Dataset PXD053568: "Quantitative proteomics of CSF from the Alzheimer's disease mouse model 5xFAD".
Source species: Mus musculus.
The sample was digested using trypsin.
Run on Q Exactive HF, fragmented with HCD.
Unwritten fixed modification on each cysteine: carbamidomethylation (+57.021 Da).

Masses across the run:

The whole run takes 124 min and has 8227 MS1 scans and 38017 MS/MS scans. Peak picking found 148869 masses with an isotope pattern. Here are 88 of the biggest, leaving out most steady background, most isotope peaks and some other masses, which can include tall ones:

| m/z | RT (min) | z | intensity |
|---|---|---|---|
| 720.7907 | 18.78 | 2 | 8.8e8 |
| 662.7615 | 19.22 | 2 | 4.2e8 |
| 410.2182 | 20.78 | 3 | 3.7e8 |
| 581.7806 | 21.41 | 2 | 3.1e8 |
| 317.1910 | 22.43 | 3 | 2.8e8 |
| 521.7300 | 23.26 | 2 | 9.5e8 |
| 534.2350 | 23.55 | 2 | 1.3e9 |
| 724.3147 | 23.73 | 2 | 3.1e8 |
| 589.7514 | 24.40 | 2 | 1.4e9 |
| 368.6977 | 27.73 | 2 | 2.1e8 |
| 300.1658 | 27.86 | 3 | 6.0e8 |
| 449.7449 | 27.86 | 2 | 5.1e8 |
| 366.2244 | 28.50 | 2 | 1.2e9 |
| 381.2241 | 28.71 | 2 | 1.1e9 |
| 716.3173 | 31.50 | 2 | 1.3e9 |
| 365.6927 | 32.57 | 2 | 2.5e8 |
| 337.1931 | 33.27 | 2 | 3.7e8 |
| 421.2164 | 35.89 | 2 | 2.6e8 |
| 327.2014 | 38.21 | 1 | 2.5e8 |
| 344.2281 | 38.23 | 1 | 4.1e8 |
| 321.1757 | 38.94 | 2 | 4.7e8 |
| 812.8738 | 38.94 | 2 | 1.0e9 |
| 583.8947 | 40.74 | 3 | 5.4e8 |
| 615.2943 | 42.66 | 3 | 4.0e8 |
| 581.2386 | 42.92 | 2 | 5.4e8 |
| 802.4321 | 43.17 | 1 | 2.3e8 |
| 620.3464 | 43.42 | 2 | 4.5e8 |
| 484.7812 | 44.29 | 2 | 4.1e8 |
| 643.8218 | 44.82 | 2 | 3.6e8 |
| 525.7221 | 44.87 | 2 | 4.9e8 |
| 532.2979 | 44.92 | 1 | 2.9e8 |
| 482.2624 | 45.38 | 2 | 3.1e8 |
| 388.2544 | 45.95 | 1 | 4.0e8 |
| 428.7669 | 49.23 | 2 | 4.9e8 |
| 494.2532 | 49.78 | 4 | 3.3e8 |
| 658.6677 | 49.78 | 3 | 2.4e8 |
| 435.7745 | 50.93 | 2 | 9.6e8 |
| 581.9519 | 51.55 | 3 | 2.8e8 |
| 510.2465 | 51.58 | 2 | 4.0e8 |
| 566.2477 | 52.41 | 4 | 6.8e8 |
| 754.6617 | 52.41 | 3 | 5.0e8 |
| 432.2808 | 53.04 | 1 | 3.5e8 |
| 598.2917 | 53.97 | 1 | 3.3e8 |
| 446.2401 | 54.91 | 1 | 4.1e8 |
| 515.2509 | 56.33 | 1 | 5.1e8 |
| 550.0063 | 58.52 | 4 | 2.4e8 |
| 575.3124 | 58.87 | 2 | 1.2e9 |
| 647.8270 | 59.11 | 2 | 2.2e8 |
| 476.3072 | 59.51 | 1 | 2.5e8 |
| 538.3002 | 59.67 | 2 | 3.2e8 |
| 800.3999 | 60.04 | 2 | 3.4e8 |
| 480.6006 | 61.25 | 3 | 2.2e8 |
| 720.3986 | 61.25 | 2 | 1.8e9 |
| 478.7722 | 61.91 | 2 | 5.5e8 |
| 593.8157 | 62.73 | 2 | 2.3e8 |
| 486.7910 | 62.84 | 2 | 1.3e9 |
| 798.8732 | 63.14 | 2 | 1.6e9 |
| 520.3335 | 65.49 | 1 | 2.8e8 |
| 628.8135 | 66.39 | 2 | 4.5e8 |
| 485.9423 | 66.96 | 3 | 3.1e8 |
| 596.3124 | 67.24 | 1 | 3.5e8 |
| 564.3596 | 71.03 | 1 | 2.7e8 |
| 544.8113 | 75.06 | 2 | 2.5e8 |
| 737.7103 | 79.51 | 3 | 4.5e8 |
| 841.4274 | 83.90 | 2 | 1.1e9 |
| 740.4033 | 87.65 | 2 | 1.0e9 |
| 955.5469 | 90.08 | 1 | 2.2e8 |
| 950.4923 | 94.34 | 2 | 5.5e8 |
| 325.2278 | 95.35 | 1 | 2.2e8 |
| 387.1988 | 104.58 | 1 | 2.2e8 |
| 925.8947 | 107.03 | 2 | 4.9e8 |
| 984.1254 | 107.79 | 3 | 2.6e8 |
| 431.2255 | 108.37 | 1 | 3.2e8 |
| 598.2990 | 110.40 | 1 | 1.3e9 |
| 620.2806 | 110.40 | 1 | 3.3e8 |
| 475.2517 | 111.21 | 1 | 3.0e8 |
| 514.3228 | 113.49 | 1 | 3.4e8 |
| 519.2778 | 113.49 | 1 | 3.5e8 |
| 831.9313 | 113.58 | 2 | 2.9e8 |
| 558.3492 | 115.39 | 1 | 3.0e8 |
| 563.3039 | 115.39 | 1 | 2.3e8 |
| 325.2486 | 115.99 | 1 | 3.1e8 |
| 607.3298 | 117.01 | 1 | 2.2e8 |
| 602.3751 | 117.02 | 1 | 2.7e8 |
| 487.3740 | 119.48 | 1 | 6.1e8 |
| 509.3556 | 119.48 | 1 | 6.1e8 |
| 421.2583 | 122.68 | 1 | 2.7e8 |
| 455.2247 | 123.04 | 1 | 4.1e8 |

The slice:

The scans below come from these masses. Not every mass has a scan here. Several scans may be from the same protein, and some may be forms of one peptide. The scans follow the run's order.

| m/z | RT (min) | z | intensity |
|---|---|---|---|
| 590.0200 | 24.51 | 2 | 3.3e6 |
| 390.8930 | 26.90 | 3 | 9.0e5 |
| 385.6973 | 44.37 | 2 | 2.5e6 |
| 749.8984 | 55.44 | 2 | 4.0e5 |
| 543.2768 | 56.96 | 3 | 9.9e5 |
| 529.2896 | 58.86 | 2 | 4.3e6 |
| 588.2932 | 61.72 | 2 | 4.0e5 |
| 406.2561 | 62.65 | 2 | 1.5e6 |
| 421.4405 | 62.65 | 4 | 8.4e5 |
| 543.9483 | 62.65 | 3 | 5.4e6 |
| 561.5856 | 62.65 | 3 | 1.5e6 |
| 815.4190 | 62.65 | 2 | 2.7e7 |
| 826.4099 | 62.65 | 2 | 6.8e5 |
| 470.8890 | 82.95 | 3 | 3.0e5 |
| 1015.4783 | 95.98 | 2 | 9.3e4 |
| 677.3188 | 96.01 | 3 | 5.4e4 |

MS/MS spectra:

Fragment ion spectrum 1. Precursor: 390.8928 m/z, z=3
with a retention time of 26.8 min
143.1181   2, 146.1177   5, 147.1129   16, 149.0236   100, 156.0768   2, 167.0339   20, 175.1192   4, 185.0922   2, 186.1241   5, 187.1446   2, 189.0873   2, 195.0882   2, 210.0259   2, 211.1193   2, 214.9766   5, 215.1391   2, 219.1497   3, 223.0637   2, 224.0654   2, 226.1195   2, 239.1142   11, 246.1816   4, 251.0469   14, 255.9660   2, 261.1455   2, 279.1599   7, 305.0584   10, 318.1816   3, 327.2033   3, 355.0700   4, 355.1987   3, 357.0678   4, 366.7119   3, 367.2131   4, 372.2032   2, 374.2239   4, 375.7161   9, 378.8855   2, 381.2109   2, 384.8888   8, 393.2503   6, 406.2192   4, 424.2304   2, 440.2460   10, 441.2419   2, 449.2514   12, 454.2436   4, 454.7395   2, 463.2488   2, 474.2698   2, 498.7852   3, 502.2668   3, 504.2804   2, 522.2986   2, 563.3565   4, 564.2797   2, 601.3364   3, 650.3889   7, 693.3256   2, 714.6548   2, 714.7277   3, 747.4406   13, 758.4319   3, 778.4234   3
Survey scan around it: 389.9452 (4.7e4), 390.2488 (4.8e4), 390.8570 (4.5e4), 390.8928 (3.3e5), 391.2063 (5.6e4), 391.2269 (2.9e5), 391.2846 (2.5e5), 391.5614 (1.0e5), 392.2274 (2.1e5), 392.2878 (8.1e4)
Fragment annotation:
y1+	147.1129
y7+	747.4406
b2+	239.1142
precursor-H2O+++	384.8888
y6+	650.3889
y3+	393.2503
y7++	374.2239
b4-H2O+	406.2192
y2+	246.1816
y5+	563.3565
b9-H2O++	454.2436
internal-PSGIF	502.2668
internal-GIF	318.1816
internal-PSGIFV	601.3364
internal-PSGI	355.1987
b8+	778.4234
b4+	424.2304
b9++	463.2488
a2+	211.1193
b5++	261.1455
b9-NH3++	454.7395
Suggested sequence: HTGKPSGIFVK (0.99)

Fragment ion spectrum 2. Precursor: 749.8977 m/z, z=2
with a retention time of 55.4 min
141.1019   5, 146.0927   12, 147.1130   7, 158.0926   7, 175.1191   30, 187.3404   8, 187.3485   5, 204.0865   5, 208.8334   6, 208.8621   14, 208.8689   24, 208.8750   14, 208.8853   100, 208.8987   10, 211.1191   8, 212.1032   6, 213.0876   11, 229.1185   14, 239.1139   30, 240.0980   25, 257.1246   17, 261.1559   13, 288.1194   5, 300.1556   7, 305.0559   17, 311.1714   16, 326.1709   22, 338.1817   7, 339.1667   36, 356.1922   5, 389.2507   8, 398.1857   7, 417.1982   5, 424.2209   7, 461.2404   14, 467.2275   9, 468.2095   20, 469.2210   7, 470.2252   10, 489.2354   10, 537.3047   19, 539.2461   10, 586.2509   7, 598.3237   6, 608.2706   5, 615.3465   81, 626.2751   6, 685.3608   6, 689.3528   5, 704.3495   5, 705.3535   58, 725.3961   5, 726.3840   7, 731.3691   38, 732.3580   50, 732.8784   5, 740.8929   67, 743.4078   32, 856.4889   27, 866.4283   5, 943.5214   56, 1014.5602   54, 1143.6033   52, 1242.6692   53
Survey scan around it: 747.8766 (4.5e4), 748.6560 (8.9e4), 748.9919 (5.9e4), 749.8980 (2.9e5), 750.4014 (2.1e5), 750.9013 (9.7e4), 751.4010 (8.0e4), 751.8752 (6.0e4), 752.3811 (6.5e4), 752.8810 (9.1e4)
Fragment annotation:
y5+	615.3465
precursor-H2O++	740.8929
y8+	943.5214
y9+	1014.5602
y11+	1242.6692
y10+	1143.6033
b3-NH3+	339.1667
y6+	743.4078
y1+	175.1191
b2-H2O+	239.1139
y7+	856.4889
b2-NH3+	240.0980
b4-NH3+	468.2095
b2+	257.1246
internal-VE	229.1185
b5-NH3+	539.2461
b4-H2O+	467.2275
y3+	389.2507
b3-H2O+	338.1817
internal-VEA	300.1556
y6-NH3+	726.3840
y1-NH3+	158.0926
y5-NH3+	598.3237
b6-NH3+	626.2751
internal-EAS	288.1194
y6-H2O+	725.3961
b3+	356.1922
Suggested sequence: QQVEASLQPETLR (0.99)

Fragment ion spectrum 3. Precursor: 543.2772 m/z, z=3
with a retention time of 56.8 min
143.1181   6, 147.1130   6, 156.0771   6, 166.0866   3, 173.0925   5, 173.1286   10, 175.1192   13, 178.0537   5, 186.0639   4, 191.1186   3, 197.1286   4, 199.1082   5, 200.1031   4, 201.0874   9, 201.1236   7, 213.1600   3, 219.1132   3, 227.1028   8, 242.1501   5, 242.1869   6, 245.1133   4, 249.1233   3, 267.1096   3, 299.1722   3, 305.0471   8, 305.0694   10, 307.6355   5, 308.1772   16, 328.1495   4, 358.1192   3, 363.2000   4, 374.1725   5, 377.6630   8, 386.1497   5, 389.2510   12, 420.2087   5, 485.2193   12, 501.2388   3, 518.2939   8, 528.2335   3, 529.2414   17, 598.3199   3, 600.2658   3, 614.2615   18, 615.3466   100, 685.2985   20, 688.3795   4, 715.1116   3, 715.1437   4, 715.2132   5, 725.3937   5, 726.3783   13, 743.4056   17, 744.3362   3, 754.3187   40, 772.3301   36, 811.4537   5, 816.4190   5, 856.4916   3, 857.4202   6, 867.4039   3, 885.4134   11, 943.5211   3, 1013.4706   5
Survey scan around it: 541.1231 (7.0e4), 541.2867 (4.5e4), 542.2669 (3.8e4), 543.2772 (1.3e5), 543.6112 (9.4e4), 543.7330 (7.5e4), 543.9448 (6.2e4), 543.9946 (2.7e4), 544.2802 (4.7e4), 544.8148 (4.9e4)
Fragment annotation:
y5+	615.3466
b7-H2O+	754.3187
b7+	772.3301
b6+	685.2985
b5+	614.2615
y6+	743.4056
y5++	308.1772
y1+	175.1192
y6-NH3+	726.3783
b4-H2O+	485.2193
y3+	389.2510
b8+	885.4134
internal-SL-CO	173.1286
internal-PE	227.1028
y4+	518.2939
internal-SL	201.1236
a8+	857.4202
b9+	1013.4706
b3-H2O+	386.1497
internal-PE-CO	199.1082
y6-H2O+	725.3937
internal-LQ	242.1501
y6-H2O++	363.2000
internal-PET	328.1495
y7+	856.4916
a7+	744.3362
b8-H2O+	867.4039
y5-NH3+	598.3199
y8+	943.5211
y5-H2O++	299.1722
Suggested sequence: M[Oxidation]QQVE[Dehydrated]ASLQPETLR (0.40)

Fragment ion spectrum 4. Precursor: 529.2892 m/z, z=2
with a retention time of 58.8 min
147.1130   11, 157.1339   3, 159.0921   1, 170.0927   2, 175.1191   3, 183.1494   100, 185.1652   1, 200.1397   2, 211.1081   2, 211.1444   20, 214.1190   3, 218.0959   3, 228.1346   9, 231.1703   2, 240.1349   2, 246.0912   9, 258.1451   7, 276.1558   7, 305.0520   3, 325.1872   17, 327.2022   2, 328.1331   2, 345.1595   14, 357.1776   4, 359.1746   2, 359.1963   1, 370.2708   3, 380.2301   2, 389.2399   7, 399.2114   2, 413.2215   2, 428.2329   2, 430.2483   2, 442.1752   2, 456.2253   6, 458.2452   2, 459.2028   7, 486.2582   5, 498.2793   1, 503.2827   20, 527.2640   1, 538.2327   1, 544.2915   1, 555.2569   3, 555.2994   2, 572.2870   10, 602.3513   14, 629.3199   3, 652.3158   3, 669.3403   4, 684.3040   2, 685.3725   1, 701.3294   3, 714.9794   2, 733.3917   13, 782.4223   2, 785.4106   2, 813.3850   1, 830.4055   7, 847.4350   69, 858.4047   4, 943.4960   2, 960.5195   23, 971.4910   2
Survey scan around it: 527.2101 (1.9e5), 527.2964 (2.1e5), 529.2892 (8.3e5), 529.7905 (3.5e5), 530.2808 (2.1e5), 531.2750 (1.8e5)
Fragment annotation:
a2+	183.1494
y7+	847.4350
y8+	960.5195
b2+	211.1444
y4+	503.2827
b3+	325.1872
y5+	602.3513
internal-NMV	345.1595
y6+	733.3917
y1+	147.1130
internal-NM	246.0912
internal-IN	228.1346
y7-NH3+	830.4055
y3+	389.2399
internal-NMVN	459.2028
y2+	276.1558
y2-H2O+	258.1451
b4+	456.2253
y4-NH3+	486.2582
b6+	669.3403
internal-NLE	357.1776
internal-VN	214.1190
b6-NH3+	652.3158
internal-NM-CO	218.0959
internal-IN-CO	200.1397
internal-INM	359.1746
b5+	555.2994
y8-NH3+	943.4960
internal-INMV	458.2452
b7+	782.4223
a4+	428.2329
internal-VNL	327.2022
Suggested sequence: PINMVNLEK (0.99)

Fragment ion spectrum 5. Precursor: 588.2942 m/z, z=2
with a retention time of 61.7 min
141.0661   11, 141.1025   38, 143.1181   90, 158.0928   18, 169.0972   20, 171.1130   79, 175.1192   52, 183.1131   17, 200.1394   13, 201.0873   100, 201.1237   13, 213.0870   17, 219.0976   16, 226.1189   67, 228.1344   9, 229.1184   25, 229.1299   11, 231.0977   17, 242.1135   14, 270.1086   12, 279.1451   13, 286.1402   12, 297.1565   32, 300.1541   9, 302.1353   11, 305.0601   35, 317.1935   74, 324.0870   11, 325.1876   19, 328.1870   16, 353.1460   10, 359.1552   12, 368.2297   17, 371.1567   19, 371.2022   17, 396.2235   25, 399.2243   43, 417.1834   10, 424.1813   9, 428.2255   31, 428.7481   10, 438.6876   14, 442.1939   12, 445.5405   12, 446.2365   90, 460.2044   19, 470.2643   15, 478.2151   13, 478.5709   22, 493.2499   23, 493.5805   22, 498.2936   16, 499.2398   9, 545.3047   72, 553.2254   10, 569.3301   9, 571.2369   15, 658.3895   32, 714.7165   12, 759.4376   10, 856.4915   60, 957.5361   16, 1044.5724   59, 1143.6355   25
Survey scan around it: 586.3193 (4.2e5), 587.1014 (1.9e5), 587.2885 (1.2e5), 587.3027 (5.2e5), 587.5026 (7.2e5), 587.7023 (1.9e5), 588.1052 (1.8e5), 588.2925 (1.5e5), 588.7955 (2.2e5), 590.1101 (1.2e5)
Fragment annotation:
y2-H2O+	201.0873
a2+	143.1181
b2+	171.1130
b4+	399.2243
y5-H2O+	460.2044
y2+	219.0976
internal-VLD	328.1870
b5+	498.2936
y5+	478.2151
y4-H2O+	359.1552
internal-DVA	286.1402
y3-H2O+	302.1353
b6+	569.3301
internal-VAE	300.1541
Suggested sequence: AVLDVAETGTEA (0.99)

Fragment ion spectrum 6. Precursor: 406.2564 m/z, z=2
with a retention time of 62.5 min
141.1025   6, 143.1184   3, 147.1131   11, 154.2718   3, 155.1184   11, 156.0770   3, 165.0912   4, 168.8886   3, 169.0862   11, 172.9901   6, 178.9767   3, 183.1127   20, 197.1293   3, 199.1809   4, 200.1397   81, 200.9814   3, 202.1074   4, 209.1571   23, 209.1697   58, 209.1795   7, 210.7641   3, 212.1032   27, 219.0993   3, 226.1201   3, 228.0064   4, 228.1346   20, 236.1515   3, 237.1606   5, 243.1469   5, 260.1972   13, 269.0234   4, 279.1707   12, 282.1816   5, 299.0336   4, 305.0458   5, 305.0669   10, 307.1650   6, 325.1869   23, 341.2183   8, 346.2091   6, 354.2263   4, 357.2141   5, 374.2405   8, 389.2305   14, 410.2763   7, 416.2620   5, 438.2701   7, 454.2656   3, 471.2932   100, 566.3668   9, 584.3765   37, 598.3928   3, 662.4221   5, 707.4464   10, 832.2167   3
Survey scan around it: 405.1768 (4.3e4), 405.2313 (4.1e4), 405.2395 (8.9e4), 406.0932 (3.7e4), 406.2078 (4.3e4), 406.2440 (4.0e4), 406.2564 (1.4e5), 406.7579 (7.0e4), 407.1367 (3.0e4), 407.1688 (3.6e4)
Fragment annotation:
y4+	471.2932
a2+	200.1397
y5+	584.3765
internal-PN	212.1032
internal-LPN	325.1869
b2+	228.1346
y2+	260.1972
y1+	147.1131
b3+	341.2183
y3+	374.2405
a4+	410.2763
b4+	438.2701
y3-NH3+	357.2141
y4++	236.1515
y4-NH3+	454.2656
Suggested sequence: NLLPNIK (0.98)

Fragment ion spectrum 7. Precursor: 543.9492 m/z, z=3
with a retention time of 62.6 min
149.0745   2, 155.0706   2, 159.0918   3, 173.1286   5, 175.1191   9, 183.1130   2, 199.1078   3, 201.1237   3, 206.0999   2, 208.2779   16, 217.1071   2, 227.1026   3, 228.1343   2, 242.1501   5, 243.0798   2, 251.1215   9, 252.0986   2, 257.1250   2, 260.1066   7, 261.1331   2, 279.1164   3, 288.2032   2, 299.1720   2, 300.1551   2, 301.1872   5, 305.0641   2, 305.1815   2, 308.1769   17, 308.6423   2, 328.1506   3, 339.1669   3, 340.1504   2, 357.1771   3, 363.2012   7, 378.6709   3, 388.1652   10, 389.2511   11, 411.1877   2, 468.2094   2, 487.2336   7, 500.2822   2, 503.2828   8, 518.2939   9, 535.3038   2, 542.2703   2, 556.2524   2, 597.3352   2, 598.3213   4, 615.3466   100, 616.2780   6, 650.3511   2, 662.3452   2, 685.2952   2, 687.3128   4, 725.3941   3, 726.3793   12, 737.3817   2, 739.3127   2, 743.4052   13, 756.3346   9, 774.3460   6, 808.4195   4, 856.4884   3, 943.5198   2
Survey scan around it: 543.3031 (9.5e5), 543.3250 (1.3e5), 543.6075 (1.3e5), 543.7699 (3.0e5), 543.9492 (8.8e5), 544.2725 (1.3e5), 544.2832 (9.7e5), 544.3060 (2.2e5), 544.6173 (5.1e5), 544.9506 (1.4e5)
Compared with scan 2, this peptide measures about 131.04 Da heavier. Recurring here: that scan's y1+, y3+, y5+, y6+, y7+ and y8+. Moved by the same mass: scan 2's b2+ to 388.1652 (b3+ here), b3+ to 487.2336 (b4+ here).
Fragment annotation:
y5+	615.3466
y5++	308.1769
y6+	743.4052
y6-NH3+	726.3793
y3+	389.2511
b3+	388.1652
b7-H2O+	756.3346
y1+	175.1191
y4+	518.2939
b2+	260.1066
b4+	487.2336
y6-H2O++	363.2012
b7+	774.3460
b5+	616.2780
internal-SL-CO	173.1286
internal-LQ	242.1501
y5-NH3+	598.3213
b6+	687.3128
internal-QVE-H2O	339.1669
internal-PET	328.1506
internal-QVE	357.1771
y6-H2O+	725.3941
internal-PE	227.1026
internal-SL	201.1237
y7+	856.4884
internal-PE-CO	199.1078
internal-QQ	257.1250
y2+	288.2032
y5-H2O+	597.3352
y4-H2O+	500.2822
internal-QV	228.1343
y5-H2O++	299.1720
y8+	943.5198
internal-VEA	300.1551
b2-NH3+	243.0798
internal-SL-H2O	183.1130
Suggested sequence: MQQVEASLQPETLR (0.99)

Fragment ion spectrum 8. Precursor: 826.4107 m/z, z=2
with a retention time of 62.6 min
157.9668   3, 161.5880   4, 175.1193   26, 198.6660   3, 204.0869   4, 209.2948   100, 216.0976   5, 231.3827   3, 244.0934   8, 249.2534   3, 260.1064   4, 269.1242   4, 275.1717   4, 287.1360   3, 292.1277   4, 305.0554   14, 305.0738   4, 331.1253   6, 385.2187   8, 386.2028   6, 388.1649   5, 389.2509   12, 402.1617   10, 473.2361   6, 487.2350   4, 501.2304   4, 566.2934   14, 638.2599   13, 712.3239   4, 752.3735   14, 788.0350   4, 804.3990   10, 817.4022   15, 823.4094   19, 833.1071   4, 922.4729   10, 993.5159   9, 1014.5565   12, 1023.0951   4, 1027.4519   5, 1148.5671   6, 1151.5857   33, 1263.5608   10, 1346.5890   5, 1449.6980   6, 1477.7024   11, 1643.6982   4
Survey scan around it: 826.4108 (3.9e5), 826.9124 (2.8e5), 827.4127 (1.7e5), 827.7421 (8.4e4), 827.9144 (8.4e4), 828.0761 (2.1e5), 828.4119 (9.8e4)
Fragment annotation:
y10+	1151.5857
y6+	823.4094
precursor-H2O++	817.4022
y4+	566.2934
y5+	752.3735
b4+	402.1617
y7+	922.4729
y8+	993.5159
y3-H2O+	385.2187
internal-SQD	331.1253
y3-NH3+	386.2028
a5+	473.2361
y2+	275.1717
b3-H2O+	269.1242
b5+	501.2304
b8-H2O+	712.3239
b3+	287.1360
Suggested sequence: ASQDVGTAVAWYQQK (0.90)

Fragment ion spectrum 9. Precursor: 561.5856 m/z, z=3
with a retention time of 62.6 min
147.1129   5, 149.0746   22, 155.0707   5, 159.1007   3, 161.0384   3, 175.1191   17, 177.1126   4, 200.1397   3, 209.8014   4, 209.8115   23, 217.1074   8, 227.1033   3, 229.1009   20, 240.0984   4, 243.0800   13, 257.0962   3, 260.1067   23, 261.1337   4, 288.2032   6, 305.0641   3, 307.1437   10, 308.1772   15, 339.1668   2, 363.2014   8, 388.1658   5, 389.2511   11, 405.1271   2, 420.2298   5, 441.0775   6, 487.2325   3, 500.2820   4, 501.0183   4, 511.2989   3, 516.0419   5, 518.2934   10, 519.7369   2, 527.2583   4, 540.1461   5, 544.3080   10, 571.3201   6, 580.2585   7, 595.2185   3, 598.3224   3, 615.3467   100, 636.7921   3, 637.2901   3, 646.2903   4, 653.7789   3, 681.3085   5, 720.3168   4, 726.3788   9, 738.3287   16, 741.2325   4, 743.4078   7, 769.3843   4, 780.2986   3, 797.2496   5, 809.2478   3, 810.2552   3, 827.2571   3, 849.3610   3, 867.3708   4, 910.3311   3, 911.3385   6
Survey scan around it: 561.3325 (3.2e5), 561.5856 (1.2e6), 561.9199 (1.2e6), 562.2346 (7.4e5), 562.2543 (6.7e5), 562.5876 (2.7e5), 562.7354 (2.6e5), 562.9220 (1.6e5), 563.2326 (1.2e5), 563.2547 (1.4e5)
Relative to scan 7, this peptide measures about 52.91 Da heavier. Recurring here: that scan's b4+, y1+, y2+, y3+, y4+, y5+, y5++ and y6+. Moved by the same mass: that scan's b7+ to 827.2571.
Fragment annotation:
y5+	615.3467
b2+	260.1067
y1+	175.1191
y5++	308.1772
b2-NH3+	243.0800
y3+	389.2511
y4+	518.2934
y6-NH3+	726.3788
y6-H2O++	363.2014
y6+	743.4078
y2+	288.2032
b3+	388.1658
y4-H2O+	500.2820
y5-NH3+	598.3224
b7-H2O+	809.2478
internal-PE	227.1033
b4+	487.2325
b7+	827.2571
Suggested sequence: MQQVEASLQPETLR and an iron(III) ion in place of three protons (+52.911 Da), position not fixed by the fragments (0.90)

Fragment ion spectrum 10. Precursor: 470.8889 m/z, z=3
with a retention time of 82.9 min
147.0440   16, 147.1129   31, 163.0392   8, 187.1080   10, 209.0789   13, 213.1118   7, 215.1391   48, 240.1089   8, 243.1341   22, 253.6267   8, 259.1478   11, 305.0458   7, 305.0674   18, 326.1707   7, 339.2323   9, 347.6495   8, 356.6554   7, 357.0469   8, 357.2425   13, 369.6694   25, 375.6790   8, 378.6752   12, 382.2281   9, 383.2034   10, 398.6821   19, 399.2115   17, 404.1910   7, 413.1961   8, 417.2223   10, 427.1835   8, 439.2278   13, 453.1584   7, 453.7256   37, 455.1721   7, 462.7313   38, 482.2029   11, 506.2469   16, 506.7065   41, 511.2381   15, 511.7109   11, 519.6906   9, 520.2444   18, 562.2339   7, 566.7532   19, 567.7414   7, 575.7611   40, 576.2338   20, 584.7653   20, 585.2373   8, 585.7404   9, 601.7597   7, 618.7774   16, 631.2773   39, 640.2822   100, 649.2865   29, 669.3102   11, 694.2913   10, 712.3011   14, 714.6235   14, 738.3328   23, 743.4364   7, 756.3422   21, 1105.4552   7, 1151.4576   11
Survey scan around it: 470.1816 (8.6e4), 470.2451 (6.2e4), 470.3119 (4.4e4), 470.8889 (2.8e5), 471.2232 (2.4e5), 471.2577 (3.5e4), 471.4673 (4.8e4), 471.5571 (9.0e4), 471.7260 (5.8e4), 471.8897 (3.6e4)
Fragment annotation:
y11-H2O++	640.2822
a2+	215.1391
y10-H2O++	575.7611
y8++	462.7313
y8-H2O++	453.7256
y1+	147.1129
y11++	649.2865
b2+	243.1341
y10++	584.7653
y9++	520.2444
y9-H2O++	511.2381
y6+	712.3011
b10+	1151.4576
y6-H2O+	694.2913
y6-H2O++	347.6495
y7++	413.1961
y7-H2O++	404.1910
y6++	356.6554
Suggested sequence: LEEDVLPEMGIK plus a calcium ion in place of two protons (+37.947 Da), site not determined (0.90)

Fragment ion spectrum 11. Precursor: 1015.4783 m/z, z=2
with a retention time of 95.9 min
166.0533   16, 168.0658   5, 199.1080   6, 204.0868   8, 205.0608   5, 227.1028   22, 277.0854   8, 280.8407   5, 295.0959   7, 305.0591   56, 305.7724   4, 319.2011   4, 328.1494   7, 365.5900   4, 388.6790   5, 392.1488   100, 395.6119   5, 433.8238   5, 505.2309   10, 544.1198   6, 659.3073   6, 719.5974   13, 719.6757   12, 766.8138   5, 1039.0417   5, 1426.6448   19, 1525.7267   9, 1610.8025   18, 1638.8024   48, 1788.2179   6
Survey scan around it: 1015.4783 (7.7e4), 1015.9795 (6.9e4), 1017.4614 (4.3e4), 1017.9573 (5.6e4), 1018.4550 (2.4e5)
Fragment annotation:
y3+	392.1488
b14+	1638.8024
internal-PE	227.1028
b12+	1426.6448
a14+	1610.8025
y1+	166.0533
y4+	505.2309
b13+	1525.7267
y2-H2O+	277.0854
y2+	295.0959
y3-CH4SO+	328.1494
internal-PE-CO	199.1080
Suggested sequence: FSIASDYRLEEDVLPEM[Oxidation] (0.90)

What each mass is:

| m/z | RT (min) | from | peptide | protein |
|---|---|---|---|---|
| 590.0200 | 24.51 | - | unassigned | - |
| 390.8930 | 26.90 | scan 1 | HTGKPSGIFVK | Extl2 |
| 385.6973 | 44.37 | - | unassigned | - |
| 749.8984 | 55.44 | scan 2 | QQVEASLQPETLR | Serpina3k (or a close relative) |
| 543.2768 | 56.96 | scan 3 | M[Oxidation]QQVE[Dehydrated]ASLQPETLR (only a guess) | Serpina3k (or a close relative), if the peptide is right |
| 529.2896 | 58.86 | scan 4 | PINMVNLEK | Extl2 |
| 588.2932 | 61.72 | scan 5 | AVLDVAETGTEA | Serpina3k (or a close relative) |
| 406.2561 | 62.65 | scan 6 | NLLPNIK | Extl2 |
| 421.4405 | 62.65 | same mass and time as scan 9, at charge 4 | MQQVEASLQPETLR, carrying an iron(III) ion in place of three protons (+52.911 Da) at an undetermined site | Serpina3k (or a close relative) |
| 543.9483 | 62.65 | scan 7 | MQQVEASLQPETLR | Serpina3k (or a close relative) |
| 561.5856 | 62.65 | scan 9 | MQQVEASLQPETLR with an iron(III) ion in place of three protons (+52.911 Da) (unlocalised) | Serpina3k (or a close relative) |
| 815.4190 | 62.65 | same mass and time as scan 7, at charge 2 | MQQVEASLQPETLR | Serpina3k (or a close relative) |
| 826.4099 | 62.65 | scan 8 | ASQDVGTAVAWYQQK | - |
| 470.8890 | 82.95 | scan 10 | LEEDVLPEMGIK plus a calcium ion in place of two protons (+37.947 Da), site not determined | Serpina3k |
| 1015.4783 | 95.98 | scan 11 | FSIASDYRLEEDVLPEM[Oxidation] | Serpina3k (or a close relative) |
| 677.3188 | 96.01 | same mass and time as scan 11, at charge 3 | FSIASDYRLEEDVLPEM[Oxidation] | Serpina3k (or a close relative) |

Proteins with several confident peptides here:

- Scans 1, 4 and 6: 3 peptides of Exostosin-like 2 (Extl2, Q9ES89). These scans cover residues 39-45 and 256-275 of its 330 residues.
- Scans 2, 5, 7, 9, 10 and 11: 5 peptides of Serine protease inhibitor A3K (Serpina3k, P07759). These scans cover residues 283-296, 315-334 and 361-372 of its 418 residues. 4 of the peptides could also come from a close relative. Scan 3 may belong here too.